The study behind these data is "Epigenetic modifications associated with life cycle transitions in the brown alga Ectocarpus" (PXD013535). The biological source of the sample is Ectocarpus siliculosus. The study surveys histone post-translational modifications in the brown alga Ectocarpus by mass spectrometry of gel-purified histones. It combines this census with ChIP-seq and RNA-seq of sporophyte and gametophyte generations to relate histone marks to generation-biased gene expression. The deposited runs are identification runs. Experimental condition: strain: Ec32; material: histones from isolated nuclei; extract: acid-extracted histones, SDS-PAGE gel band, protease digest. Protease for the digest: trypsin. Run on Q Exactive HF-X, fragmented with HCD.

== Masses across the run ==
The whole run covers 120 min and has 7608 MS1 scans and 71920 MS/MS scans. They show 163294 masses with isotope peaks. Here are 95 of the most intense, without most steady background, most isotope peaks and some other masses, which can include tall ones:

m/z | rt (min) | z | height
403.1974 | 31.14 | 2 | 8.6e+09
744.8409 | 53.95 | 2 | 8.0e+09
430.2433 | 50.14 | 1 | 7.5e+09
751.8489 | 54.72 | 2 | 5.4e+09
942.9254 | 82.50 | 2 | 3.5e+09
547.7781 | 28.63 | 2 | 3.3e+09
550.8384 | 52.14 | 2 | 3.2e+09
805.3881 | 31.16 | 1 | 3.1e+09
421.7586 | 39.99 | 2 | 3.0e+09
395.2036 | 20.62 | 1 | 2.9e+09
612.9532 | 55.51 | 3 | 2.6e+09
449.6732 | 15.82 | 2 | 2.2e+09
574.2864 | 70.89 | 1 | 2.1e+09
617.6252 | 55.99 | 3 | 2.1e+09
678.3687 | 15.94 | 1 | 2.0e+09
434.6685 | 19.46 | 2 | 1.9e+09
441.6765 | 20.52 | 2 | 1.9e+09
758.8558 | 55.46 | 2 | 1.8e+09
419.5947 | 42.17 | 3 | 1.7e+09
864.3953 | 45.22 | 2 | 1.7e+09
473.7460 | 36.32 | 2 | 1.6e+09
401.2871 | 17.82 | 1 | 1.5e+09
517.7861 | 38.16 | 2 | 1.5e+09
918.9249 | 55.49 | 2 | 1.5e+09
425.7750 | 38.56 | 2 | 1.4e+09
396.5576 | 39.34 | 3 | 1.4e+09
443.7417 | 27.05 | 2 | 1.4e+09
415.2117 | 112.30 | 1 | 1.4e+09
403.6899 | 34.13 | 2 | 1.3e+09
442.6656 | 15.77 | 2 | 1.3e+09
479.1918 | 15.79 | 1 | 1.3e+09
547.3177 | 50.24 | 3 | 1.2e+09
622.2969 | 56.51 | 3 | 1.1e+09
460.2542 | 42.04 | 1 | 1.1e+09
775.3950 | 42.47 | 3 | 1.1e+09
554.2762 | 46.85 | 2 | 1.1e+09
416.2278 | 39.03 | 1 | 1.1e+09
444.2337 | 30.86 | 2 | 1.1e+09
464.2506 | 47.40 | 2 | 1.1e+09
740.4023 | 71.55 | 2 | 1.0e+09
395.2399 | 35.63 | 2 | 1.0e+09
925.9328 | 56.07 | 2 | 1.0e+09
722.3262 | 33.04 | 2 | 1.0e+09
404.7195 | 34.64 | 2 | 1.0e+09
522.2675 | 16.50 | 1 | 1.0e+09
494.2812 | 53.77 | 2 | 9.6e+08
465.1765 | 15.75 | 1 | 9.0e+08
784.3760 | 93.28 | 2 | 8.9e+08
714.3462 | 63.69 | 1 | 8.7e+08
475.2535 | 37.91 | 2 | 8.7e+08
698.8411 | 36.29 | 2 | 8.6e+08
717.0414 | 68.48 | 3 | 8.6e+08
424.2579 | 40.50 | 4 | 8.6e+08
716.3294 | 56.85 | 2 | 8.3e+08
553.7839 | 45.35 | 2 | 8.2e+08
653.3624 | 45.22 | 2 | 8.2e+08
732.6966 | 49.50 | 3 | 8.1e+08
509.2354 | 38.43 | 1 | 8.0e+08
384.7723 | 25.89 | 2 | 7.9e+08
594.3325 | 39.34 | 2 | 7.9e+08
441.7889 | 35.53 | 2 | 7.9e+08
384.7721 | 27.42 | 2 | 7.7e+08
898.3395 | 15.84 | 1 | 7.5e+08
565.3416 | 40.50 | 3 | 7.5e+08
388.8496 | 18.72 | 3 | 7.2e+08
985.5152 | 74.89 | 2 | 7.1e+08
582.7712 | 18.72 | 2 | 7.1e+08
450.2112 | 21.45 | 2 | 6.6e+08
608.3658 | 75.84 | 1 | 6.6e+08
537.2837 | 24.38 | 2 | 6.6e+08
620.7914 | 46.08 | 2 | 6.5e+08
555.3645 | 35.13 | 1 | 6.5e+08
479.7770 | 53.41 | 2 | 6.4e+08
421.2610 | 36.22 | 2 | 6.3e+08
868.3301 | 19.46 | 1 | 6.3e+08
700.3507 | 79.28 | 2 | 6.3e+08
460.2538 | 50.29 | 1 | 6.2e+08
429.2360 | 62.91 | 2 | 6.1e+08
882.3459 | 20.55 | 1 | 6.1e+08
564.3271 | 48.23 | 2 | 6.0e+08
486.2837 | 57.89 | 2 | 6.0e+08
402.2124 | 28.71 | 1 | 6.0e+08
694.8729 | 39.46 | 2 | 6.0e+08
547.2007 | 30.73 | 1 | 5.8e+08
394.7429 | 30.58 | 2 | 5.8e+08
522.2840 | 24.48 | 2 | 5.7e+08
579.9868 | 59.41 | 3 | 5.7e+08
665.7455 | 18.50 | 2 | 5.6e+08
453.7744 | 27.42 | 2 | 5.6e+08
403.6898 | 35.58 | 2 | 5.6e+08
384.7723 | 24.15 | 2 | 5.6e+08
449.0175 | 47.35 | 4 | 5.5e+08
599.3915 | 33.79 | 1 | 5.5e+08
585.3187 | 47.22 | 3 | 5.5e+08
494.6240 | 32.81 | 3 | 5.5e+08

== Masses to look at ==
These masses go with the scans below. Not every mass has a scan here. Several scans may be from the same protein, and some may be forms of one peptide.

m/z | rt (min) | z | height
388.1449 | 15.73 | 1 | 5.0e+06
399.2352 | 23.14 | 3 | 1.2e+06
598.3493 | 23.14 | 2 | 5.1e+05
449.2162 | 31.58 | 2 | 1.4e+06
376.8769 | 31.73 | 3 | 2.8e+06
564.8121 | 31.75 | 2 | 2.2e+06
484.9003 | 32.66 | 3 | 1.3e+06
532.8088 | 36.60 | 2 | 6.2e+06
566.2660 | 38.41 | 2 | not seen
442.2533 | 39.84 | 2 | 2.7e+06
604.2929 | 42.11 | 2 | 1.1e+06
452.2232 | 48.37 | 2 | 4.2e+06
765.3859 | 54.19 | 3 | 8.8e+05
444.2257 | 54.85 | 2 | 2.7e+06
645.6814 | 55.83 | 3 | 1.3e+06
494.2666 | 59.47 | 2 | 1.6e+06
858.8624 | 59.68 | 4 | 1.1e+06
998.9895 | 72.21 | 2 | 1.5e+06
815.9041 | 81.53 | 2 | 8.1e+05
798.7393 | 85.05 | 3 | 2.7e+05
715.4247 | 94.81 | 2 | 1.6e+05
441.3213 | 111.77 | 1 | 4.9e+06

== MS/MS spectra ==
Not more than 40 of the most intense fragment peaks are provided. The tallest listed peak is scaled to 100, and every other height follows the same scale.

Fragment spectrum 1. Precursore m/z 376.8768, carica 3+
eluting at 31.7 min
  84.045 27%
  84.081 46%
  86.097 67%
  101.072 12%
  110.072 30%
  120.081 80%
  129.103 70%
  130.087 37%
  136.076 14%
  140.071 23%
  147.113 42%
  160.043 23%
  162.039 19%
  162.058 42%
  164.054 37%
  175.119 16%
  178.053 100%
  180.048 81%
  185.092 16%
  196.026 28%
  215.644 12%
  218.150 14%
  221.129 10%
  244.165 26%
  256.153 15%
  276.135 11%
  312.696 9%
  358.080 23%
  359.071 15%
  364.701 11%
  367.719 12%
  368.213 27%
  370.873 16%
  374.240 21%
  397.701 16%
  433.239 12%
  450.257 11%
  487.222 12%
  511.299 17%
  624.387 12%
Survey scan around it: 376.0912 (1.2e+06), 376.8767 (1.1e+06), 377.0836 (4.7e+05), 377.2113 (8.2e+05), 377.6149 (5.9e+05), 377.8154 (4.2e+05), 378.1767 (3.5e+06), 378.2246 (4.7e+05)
Candidates: {"QTFQLHGVAK": "99%"}
Identified fragments:
y1	147.113
y2	218.150
y4	374.240
y5	511.299
y5²⁺	256.153
y6	624.387
y6²⁺	312.696
y8²⁺	450.257
y1-H2O	129.103
y1-NH3	130.087
y7-NH3²⁺	368.213
b7-H2O²⁺	397.701
a1	101.072
p-H2O³⁺	370.873
imm(Q-NH3)	84.045
imm(K-NH3)	84.081
imm(L/I)	86.097
imm(H)	110.072
imm(F)	120.081

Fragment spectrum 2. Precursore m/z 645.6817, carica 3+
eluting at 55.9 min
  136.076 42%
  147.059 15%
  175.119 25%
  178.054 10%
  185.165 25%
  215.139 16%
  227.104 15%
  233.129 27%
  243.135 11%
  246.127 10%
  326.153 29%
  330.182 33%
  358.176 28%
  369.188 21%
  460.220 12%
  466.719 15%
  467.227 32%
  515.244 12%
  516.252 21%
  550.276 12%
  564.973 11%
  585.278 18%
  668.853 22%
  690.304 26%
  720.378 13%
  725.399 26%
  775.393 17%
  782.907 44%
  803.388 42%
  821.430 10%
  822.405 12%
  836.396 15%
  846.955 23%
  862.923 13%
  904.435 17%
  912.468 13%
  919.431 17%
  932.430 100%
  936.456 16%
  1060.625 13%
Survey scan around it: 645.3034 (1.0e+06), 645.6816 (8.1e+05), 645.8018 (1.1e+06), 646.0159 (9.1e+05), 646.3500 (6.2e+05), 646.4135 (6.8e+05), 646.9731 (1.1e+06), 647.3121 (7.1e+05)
Candidates: {"LEKDISTEVFSQLNRR": "90%"}
Identified fragments:
y1	175.119
y11²⁺	668.853
y12²⁺	725.399
y13²⁺	782.907
y14²⁺	846.955
y14³⁺	564.973
b2	243.135
a2	215.139

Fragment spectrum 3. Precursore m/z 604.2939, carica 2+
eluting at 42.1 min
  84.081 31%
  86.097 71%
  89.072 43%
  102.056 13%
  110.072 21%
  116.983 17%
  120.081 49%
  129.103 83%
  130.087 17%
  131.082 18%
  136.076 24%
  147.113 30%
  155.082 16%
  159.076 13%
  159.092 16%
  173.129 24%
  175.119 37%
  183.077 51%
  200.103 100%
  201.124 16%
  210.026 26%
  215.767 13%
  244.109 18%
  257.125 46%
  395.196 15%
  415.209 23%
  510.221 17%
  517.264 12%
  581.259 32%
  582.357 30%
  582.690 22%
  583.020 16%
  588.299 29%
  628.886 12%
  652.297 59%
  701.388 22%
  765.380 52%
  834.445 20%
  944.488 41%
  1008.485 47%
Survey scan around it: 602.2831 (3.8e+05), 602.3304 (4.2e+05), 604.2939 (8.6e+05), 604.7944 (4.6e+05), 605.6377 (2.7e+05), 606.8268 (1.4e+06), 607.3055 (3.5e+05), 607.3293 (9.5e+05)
Candidates: {"AQGWLAADM[+15.9949]TK": "99%"}
Identified fragments:
y1	147.113
y3	395.196
y4	510.221
y5	581.259
y6	652.297
y7	765.380
y9	1008.485
b2	200.103
b3	257.125
y1-H2O	129.103
y1-NH3	130.087
y5-CH4SO	517.264
y6-CH4SO	588.299
y7-CH4SO	701.388
y9-CH4SO	944.488
b2-NH3	183.077
int GW	244.109
imm(K-NH3)	84.081
imm(L/I)	86.097
imm(W)	159.092

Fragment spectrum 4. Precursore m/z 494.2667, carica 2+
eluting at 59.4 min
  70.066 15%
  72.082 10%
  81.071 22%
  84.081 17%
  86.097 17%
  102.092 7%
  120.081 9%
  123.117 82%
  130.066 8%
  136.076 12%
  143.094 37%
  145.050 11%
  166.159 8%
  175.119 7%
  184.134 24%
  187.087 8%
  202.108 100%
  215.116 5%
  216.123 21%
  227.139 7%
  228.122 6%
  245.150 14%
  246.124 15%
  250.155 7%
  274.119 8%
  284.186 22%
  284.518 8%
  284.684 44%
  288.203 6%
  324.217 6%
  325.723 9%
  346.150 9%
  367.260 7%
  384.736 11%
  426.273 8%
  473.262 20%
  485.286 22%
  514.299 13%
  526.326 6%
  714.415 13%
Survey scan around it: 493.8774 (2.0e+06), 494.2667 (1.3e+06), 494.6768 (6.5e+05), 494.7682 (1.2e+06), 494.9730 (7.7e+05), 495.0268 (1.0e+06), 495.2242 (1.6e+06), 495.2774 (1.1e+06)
Candidates: {"SWTVPELR": "95%"}
Identified fragments:
y1	175.119
y2	288.203
y4	514.299
y6	714.415
b2	274.119
a2	246.124
imm(P)	70.066
imm(V)	72.082
imm(L/I)	86.097

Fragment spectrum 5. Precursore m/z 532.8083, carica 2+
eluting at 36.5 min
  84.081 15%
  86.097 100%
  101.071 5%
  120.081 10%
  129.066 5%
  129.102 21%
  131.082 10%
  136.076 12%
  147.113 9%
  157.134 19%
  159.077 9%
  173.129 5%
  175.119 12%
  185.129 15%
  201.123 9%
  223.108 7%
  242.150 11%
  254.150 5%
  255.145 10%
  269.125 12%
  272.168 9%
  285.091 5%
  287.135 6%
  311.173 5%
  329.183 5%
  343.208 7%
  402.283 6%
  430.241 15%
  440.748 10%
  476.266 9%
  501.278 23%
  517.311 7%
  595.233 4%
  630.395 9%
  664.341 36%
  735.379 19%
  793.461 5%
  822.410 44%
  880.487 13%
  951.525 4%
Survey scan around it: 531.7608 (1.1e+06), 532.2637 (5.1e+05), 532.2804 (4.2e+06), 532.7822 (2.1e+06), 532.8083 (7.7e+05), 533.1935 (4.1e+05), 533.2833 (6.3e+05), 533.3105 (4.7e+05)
Candidates: {"LASYLDKVR": "98%"}
Identified fragments:
y1	175.119
y3	402.283
y4	517.311
y5	630.395
y6	793.461
y7	880.487
y7²⁺	440.748
y8	951.525
y8²⁺	476.266
b2	185.129
b3-H2O	254.150
a2	157.134
int AS-CO	131.082
int AS	159.077
imm(K-NH3)	84.081
imm(L/I)	86.097
imm(Y)	136.076
Another precursor seems to contribute: GAISAYASAPR (2+), giving b2 129.066, b3 242.150, b4 329.183, y3 343.208, y4 430.241, y5 501.278, y6 664.341, y7 735.379, y8 822.410

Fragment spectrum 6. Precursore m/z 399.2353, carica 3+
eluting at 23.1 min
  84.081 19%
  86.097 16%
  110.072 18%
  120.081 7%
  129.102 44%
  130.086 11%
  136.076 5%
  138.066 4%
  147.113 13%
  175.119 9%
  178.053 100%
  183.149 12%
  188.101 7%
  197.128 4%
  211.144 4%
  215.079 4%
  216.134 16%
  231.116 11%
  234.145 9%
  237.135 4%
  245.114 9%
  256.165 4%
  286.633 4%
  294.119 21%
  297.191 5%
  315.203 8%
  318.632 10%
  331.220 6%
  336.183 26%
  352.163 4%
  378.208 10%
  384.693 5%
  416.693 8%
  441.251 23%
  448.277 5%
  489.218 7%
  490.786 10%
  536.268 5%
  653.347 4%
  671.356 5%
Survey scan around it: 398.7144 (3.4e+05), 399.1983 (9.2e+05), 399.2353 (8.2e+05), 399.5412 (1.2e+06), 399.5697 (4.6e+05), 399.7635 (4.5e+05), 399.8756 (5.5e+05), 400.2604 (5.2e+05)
Candidates: {"SKVPIPAGDRR": "99%"}
Identified fragments:
y1	175.119
y2	331.220
y6	671.356
y6²⁺	336.183
y8²⁺	441.251
y9²⁺	490.786
b2	216.134
b3	315.203
y6-H2O	653.347
b3-H2O	297.191
imm(K-NH3)	84.081
imm(L/I)	86.097

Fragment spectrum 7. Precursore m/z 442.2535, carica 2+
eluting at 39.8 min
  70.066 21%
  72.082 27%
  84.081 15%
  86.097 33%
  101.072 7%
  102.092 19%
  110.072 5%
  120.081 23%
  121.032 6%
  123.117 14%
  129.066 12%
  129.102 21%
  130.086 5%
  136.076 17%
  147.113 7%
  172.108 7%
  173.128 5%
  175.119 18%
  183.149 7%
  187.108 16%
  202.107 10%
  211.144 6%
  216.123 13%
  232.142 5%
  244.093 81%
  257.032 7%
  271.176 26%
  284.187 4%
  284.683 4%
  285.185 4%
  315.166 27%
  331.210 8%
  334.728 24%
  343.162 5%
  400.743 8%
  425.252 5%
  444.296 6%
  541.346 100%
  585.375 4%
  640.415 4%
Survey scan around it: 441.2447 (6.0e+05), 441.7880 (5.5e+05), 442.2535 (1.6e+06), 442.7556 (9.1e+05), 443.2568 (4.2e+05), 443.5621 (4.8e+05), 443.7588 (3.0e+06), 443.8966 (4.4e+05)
Candidates: {"AGDVPIVGR": "99%"}
Identified fragments:
y1	175.119
y2	232.142
y3	331.210
y4	444.296
y5	541.346
y5²⁺	271.176
y6	640.415
b2	129.066
b3	244.093
b4	343.162
a2	101.072
a4	315.166
int PI-CO	183.149
int PI	211.144
imm(P)	70.066
imm(V)	72.082
imm(L/I)	86.097

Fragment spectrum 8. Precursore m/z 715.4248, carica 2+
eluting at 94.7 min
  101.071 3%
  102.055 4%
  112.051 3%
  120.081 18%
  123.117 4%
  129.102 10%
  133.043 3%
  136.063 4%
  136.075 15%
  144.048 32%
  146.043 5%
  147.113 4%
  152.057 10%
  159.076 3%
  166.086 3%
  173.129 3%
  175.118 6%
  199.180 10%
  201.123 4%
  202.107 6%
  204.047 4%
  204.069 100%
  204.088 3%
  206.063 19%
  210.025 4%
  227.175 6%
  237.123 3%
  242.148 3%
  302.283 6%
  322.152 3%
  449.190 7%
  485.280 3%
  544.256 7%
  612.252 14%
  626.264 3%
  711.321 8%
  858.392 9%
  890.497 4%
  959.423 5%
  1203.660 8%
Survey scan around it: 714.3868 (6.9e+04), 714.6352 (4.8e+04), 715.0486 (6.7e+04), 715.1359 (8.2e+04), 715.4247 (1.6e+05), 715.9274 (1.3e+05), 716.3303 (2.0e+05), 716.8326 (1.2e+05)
Candidates: {"ILAELLRPLSSAF": "55%"}
Identified fragments:
y1	166.086
y2	237.123
y11	1203.660
b2	227.175
a2	199.180
imm(E)	102.055
imm(F)	120.081

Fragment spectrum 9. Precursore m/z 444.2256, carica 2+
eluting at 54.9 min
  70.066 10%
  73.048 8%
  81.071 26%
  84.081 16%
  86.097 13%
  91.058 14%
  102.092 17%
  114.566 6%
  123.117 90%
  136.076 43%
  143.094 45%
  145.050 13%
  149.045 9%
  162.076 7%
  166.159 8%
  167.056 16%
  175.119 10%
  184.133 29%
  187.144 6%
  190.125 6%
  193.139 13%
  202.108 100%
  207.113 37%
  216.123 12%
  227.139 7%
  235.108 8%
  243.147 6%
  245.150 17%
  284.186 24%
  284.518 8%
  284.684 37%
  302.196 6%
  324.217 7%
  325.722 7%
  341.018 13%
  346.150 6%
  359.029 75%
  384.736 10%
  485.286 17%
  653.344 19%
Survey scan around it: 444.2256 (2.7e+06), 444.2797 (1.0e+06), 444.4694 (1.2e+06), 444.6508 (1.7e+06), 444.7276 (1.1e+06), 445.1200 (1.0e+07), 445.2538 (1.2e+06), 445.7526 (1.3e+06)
Candidates: {"AYSFMLR": "85%"}
Identified fragments:
y1	175.119
y5	653.344
b2	235.108
a2	207.113
imm(L/I)	86.097
imm(Y)	136.076

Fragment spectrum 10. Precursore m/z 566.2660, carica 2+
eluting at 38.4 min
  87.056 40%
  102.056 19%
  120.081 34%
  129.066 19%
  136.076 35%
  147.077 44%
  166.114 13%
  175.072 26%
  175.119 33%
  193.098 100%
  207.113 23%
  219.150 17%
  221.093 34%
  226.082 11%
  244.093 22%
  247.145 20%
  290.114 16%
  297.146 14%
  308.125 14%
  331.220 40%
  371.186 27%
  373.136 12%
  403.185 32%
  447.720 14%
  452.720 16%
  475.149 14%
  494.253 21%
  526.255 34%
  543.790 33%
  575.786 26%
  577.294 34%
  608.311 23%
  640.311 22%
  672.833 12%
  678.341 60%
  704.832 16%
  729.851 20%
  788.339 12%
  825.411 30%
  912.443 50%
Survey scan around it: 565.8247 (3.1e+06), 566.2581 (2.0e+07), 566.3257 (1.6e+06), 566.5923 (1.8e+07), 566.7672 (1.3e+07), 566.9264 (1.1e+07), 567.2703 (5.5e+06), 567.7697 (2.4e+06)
Candidates: no peptide assigned

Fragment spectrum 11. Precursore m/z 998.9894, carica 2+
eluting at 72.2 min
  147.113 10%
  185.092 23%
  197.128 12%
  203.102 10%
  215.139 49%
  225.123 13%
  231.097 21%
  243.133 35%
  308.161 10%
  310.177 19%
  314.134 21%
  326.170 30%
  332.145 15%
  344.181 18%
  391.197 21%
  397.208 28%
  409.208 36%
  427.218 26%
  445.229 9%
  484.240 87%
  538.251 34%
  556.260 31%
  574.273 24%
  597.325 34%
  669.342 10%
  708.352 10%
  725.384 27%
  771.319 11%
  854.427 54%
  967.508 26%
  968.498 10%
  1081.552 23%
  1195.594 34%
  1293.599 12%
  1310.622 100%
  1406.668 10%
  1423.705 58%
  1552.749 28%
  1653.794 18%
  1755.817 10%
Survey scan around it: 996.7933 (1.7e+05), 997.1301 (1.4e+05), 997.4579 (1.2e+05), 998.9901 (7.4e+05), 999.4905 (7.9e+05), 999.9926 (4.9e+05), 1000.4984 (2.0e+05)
Candidates: {"ELTTEIDNNIEQISSYK": "99%"}
Identified fragments:
y1	147.113
y2	310.177
y3	397.208
y4	484.240
y5	597.325
y6	725.384
y7	854.427
y8	967.508
y9	1081.552
y10	1195.594
y11	1310.622
y12	1423.705
y13	1552.749
y14	1653.794
b2	243.133
b3	344.181
b4	445.229
b5	574.273
y6-NH3	708.352
y11-NH3	1293.599
y12-NH3	1406.668
b2-H2O	225.123
b3-H2O	326.170
b4-H2O	427.218
b5-H2O	556.260
b6-H2O	669.342
a2	215.139
int TT-H2O	185.092
int TT	203.102
int TE	231.097
int TTE-H2O	314.134
int TTE	332.145

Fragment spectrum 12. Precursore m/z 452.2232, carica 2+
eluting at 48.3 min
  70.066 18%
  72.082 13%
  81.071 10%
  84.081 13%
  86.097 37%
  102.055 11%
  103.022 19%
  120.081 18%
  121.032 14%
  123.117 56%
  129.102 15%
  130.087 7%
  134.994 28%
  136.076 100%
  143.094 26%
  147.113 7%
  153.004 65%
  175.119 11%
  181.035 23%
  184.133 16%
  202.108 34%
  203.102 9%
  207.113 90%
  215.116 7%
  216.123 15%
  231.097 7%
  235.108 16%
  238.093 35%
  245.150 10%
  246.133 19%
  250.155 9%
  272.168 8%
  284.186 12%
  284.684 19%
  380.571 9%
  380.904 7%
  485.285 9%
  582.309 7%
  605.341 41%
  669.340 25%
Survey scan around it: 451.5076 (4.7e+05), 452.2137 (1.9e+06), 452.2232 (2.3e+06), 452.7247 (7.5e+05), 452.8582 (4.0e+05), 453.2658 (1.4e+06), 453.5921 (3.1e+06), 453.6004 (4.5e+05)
Relative to scan 9, the neutral mass is about 16.00 Da heavier. The peaks in common include scan 9's b2 and y1. Shifted by that mass: scan 9's y5 to 669.340.
Candidates: {"AYSFM[+15.9949]LR": "95%"}
Identified fragments:
y1	175.119
y4	582.309
y5	669.340
b2	235.108
y5-CH4SO	605.341
a2	207.113
imm(L/I)	86.097
imm(F)	120.081
imm(Y)	136.076

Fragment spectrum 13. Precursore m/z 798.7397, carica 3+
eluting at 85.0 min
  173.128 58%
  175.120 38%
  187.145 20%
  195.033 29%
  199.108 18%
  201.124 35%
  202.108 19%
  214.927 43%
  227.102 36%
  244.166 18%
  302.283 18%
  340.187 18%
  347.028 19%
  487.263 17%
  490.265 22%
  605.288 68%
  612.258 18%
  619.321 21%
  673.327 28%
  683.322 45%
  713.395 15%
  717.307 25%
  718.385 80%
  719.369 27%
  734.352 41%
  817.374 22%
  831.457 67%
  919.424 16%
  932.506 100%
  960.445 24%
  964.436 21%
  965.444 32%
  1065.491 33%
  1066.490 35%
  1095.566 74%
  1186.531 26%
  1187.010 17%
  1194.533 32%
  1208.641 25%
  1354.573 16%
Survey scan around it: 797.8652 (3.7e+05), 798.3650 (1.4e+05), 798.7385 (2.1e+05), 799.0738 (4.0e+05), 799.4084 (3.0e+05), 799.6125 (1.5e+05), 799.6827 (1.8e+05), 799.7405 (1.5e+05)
Candidates: {"LKM[+15.9949]PAGVC[+57.0215]SPELYTLLDDLSR": "99%"}
Identified fragments:
y1	175.120
y4	490.265
y5	605.288
y6	718.385
y7	831.457
y8	932.506
y9	1095.566
y10	1208.641
b7	713.395
b9	960.445
int PEL	340.187

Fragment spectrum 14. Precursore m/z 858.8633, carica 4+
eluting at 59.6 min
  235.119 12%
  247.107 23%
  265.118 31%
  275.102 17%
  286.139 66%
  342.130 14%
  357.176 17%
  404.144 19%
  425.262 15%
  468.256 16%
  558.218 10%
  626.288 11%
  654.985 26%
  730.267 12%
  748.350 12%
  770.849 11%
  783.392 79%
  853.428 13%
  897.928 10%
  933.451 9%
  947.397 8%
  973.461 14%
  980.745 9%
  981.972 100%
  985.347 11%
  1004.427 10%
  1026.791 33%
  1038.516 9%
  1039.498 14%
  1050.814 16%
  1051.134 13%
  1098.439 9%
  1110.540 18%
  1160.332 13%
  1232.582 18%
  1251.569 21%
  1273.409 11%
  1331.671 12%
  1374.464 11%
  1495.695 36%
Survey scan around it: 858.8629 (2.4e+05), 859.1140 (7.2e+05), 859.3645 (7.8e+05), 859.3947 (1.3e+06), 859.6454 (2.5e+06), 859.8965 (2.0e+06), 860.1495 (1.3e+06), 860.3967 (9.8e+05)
Candidates: none found

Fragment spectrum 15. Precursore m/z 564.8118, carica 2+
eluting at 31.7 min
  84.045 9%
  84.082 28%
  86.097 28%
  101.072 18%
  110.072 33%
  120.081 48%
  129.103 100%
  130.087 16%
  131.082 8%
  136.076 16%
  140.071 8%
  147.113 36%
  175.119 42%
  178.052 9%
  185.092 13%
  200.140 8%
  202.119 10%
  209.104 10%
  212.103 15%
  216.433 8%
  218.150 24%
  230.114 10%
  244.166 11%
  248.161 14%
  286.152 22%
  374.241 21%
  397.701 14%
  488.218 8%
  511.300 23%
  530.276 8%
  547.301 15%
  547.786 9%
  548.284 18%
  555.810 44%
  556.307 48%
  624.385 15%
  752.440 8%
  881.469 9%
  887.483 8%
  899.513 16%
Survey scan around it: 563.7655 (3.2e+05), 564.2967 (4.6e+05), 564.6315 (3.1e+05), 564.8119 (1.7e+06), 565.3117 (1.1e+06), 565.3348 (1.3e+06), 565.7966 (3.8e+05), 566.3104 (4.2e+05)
Same neutral mass as scan 1, in a different charge state and at about the same time. The peaks in common include that scan's y1, y2, y4, y5 and y6.
Candidates: {"QTFQLHGVAK": "99%"}
Identified fragments:
y1	147.113
y2	218.150
y4	374.241
y5	511.300
y6	624.385
y7	752.440
y8	899.513
b2	230.114
y1-H2O	129.103
y1-NH3	130.087
y2-H2O	200.140
b2-H2O	212.103
b4-NH3	488.218
b7-H2O²⁺	397.701
a1	101.072
a2	202.119
p-H2O²⁺	555.810
imm(Q-NH3)	84.045
imm(K-NH3)	84.082
imm(L/I)	86.097
imm(H)	110.072
imm(F)	120.081
p-H2O²⁺ isotope	556.307

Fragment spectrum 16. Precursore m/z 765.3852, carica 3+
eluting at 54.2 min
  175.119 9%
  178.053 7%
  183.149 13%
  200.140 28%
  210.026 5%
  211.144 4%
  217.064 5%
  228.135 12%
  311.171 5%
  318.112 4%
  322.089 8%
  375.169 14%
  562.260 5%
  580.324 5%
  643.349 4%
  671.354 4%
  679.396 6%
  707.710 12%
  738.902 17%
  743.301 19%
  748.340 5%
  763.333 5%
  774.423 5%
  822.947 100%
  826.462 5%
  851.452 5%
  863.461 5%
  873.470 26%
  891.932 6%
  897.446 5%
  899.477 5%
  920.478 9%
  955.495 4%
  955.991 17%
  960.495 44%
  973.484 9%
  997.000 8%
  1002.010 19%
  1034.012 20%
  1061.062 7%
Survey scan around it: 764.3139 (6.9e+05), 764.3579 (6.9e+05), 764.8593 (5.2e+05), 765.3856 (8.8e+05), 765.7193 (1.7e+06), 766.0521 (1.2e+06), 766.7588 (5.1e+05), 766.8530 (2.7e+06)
Candidates: {"NIM[+15.9949]C[+71.0371]TPAPIVNRPEYVYAR": "90%"}
Identified fragments:
y1	175.119
y5	671.354
y7	897.446
y12²⁺	738.902
y13²⁺	774.423
y14²⁺	822.947
y15²⁺	873.470
y16²⁺	960.495
y17²⁺	1034.012
b2	228.135
b3	375.169
y17-CH4SO²⁺	1002.010
b3-CH4SO	311.171
a2	200.140
int PI-CO	183.149
int PI	211.144
int M[+15.9949]C[+71.0371]	322.089

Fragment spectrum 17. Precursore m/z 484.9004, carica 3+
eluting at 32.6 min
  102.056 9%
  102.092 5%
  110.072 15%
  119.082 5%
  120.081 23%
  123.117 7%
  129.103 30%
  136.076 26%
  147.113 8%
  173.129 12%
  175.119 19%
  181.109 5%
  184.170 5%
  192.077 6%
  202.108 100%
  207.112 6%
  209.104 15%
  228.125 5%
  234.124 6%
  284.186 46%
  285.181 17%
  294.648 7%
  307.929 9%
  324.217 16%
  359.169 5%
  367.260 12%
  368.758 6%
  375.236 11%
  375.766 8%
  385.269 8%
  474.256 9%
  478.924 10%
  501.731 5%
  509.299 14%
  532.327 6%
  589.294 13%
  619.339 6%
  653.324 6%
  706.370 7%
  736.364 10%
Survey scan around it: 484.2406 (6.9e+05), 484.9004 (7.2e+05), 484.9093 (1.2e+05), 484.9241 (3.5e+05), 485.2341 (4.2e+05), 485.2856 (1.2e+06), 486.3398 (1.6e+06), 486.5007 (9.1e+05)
Candidates: {"AHLEHEFDAVER": "99%"}
Identified fragments:
y1	175.119
y5	589.294
y6	736.364
y8²⁺	501.731
b2	209.104
b5²⁺	294.648
b6²⁺	359.169
a2	181.109
imm(E)	102.056
imm(H)	110.072
imm(F)	120.081

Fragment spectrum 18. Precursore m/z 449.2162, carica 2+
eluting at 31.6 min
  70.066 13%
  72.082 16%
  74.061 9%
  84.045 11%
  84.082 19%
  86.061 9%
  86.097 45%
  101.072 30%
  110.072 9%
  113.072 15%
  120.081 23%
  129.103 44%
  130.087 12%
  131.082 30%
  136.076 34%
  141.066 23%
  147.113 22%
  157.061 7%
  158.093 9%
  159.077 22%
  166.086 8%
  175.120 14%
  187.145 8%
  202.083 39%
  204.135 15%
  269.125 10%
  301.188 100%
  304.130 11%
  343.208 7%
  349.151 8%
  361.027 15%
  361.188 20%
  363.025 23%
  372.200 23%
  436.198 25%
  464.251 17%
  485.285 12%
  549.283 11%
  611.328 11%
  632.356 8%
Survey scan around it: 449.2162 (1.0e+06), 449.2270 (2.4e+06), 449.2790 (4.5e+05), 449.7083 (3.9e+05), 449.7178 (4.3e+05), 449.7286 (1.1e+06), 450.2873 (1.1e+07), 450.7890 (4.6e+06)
Candidates: {"SNFLGGM[+15.9949]R": "98%"}
Identified fragments:
y1	175.120
y4	436.198
y5	549.283
b2	202.083
b3	349.151
y1-NH3	158.093
y4-CH4SO	372.200
y5-CH4SO	485.285
y6-CH4SO	632.356
imm(L/I)	86.097
imm(F)	120.081

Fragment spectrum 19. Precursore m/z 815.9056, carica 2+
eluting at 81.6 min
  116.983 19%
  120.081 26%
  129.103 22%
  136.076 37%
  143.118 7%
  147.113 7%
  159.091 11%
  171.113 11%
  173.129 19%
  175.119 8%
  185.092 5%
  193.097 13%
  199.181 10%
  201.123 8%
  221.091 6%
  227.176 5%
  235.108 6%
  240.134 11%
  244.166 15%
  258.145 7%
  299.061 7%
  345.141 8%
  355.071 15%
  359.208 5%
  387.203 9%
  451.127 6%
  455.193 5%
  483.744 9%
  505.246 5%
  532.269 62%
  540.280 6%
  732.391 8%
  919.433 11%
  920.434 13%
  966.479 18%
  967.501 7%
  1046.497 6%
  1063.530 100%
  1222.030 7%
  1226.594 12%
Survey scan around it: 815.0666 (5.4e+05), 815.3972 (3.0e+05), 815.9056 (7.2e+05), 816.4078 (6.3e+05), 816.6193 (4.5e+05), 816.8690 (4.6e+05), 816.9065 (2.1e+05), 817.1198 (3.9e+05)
Candidates: {"GLSFYPPFQSFNAR": "90%"}
Identified fragments:
y1	175.119
y8	966.479
y8²⁺	483.744
y9	1063.530
y9²⁺	532.269
y10	1226.594
b2	171.113
b3	258.145
y9-NH3	1046.497
b3-H2O	240.134
b4-H2O	387.203
a2	143.118
int LS-CO	173.129
int LS	201.123
int SF	235.108
int FYPP	505.246
imm(F)	120.081
imm(Y)	136.076

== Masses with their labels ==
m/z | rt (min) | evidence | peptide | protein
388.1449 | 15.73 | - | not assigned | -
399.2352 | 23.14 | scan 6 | SKVPIPAGDRR | Large ribosomal subunit protein uL29m (D7FS51)
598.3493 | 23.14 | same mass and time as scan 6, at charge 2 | SKVPIPAGDRR | Large ribosomal subunit protein uL29m (D7FS51)
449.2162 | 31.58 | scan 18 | SNFLGGM[+15.9949]R | L-type lectin-like domain-containing protein (D8LAZ3)
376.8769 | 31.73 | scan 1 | QTFQLHGVAK | Uncharacterized protein (D7FYK3)
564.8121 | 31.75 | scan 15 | QTFQLHGVAK | Uncharacterized protein (D7FYK3)
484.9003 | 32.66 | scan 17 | AHLEHEFDAVER | L-type lectin-like domain-containing protein (D8LAZ3)
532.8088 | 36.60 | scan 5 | LASYLDKVR | KRT10 of Homo sapiens (or a close relative), a contaminant
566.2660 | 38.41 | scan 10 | not assigned | -
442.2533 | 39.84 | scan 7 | AGDVPIVGR | Large ribosomal subunit protein uL29m (D7FS51)
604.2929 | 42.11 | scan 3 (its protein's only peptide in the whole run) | AQGWLAADM[+15.9949]TK | NECAP PHear domain-containing protein (D8LLJ9) (rests on one peptide)
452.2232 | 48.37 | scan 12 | AYSFM[+15.9949]LR | Uncharacterized protein (D7FYK3)
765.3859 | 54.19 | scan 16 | NIM[+15.9949]C[+71.0371]TPAPIVNRPEYVYAR | Uncharacterized protein (D7FYK3)
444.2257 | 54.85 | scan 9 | AYSFMLR | Uncharacterized protein (D7FYK3)
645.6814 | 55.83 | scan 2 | LEKDISTEVFSQLNRR | L-type lectin-like domain-containing protein (D8LAZ3)
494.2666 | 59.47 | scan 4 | SWTVPELR | Large ribosomal subunit protein uL29m (D7FS51)
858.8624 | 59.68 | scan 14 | not assigned | -
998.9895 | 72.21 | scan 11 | ELTTEIDNNIEQISSYK | KRT10 of Homo sapiens (or a close relative), a contaminant
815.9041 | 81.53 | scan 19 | GLSFYPPFQSFNAR | L-type lectin-like domain-containing protein (D8LAZ3)
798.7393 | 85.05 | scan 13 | LKM[+15.9949]PAGVC[+57.0215]SPELYTLLDDLSR | Uncharacterized protein (D7FYK3)
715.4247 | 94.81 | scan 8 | ILAELLRPLSSAF (uncertain) | Uncharacterized protein (D7FYK3), if the peptide is right
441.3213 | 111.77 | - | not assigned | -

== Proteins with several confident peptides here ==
- Scans 1, 9, 12, 13, 15 and 16: 4 peptides of Uncharacterized protein (Esi_0346_0014, D7FYK3). These scans cover residues 69-96, 109-118 and 145-163 of its 328 residues. Scan 8 may belong here too.
- Scans 2, 17, 18 and 19: 4 peptides of L-type lectin-like domain-containing protein (Esi_0000_0111, D8LAZ3). These scans cover residues 54-67, 337-348, 371-386 and 459-466 of its 466 residues.
- Scans 4, 6 and 7: 3 peptides of Large ribosomal subunit protein uL29m (Esi_0227_0053, D7FS51). These scans cover residues 100-116 and 147-157 of its 220 residues.
- Scans 5 and 11: 2 peptides of Keratin, type I cytoskeletal 10 (KRT10, P13645, Homo sapiens), a common contaminant. These scans cover residues 157-165 and 346-362 of its 584 residues.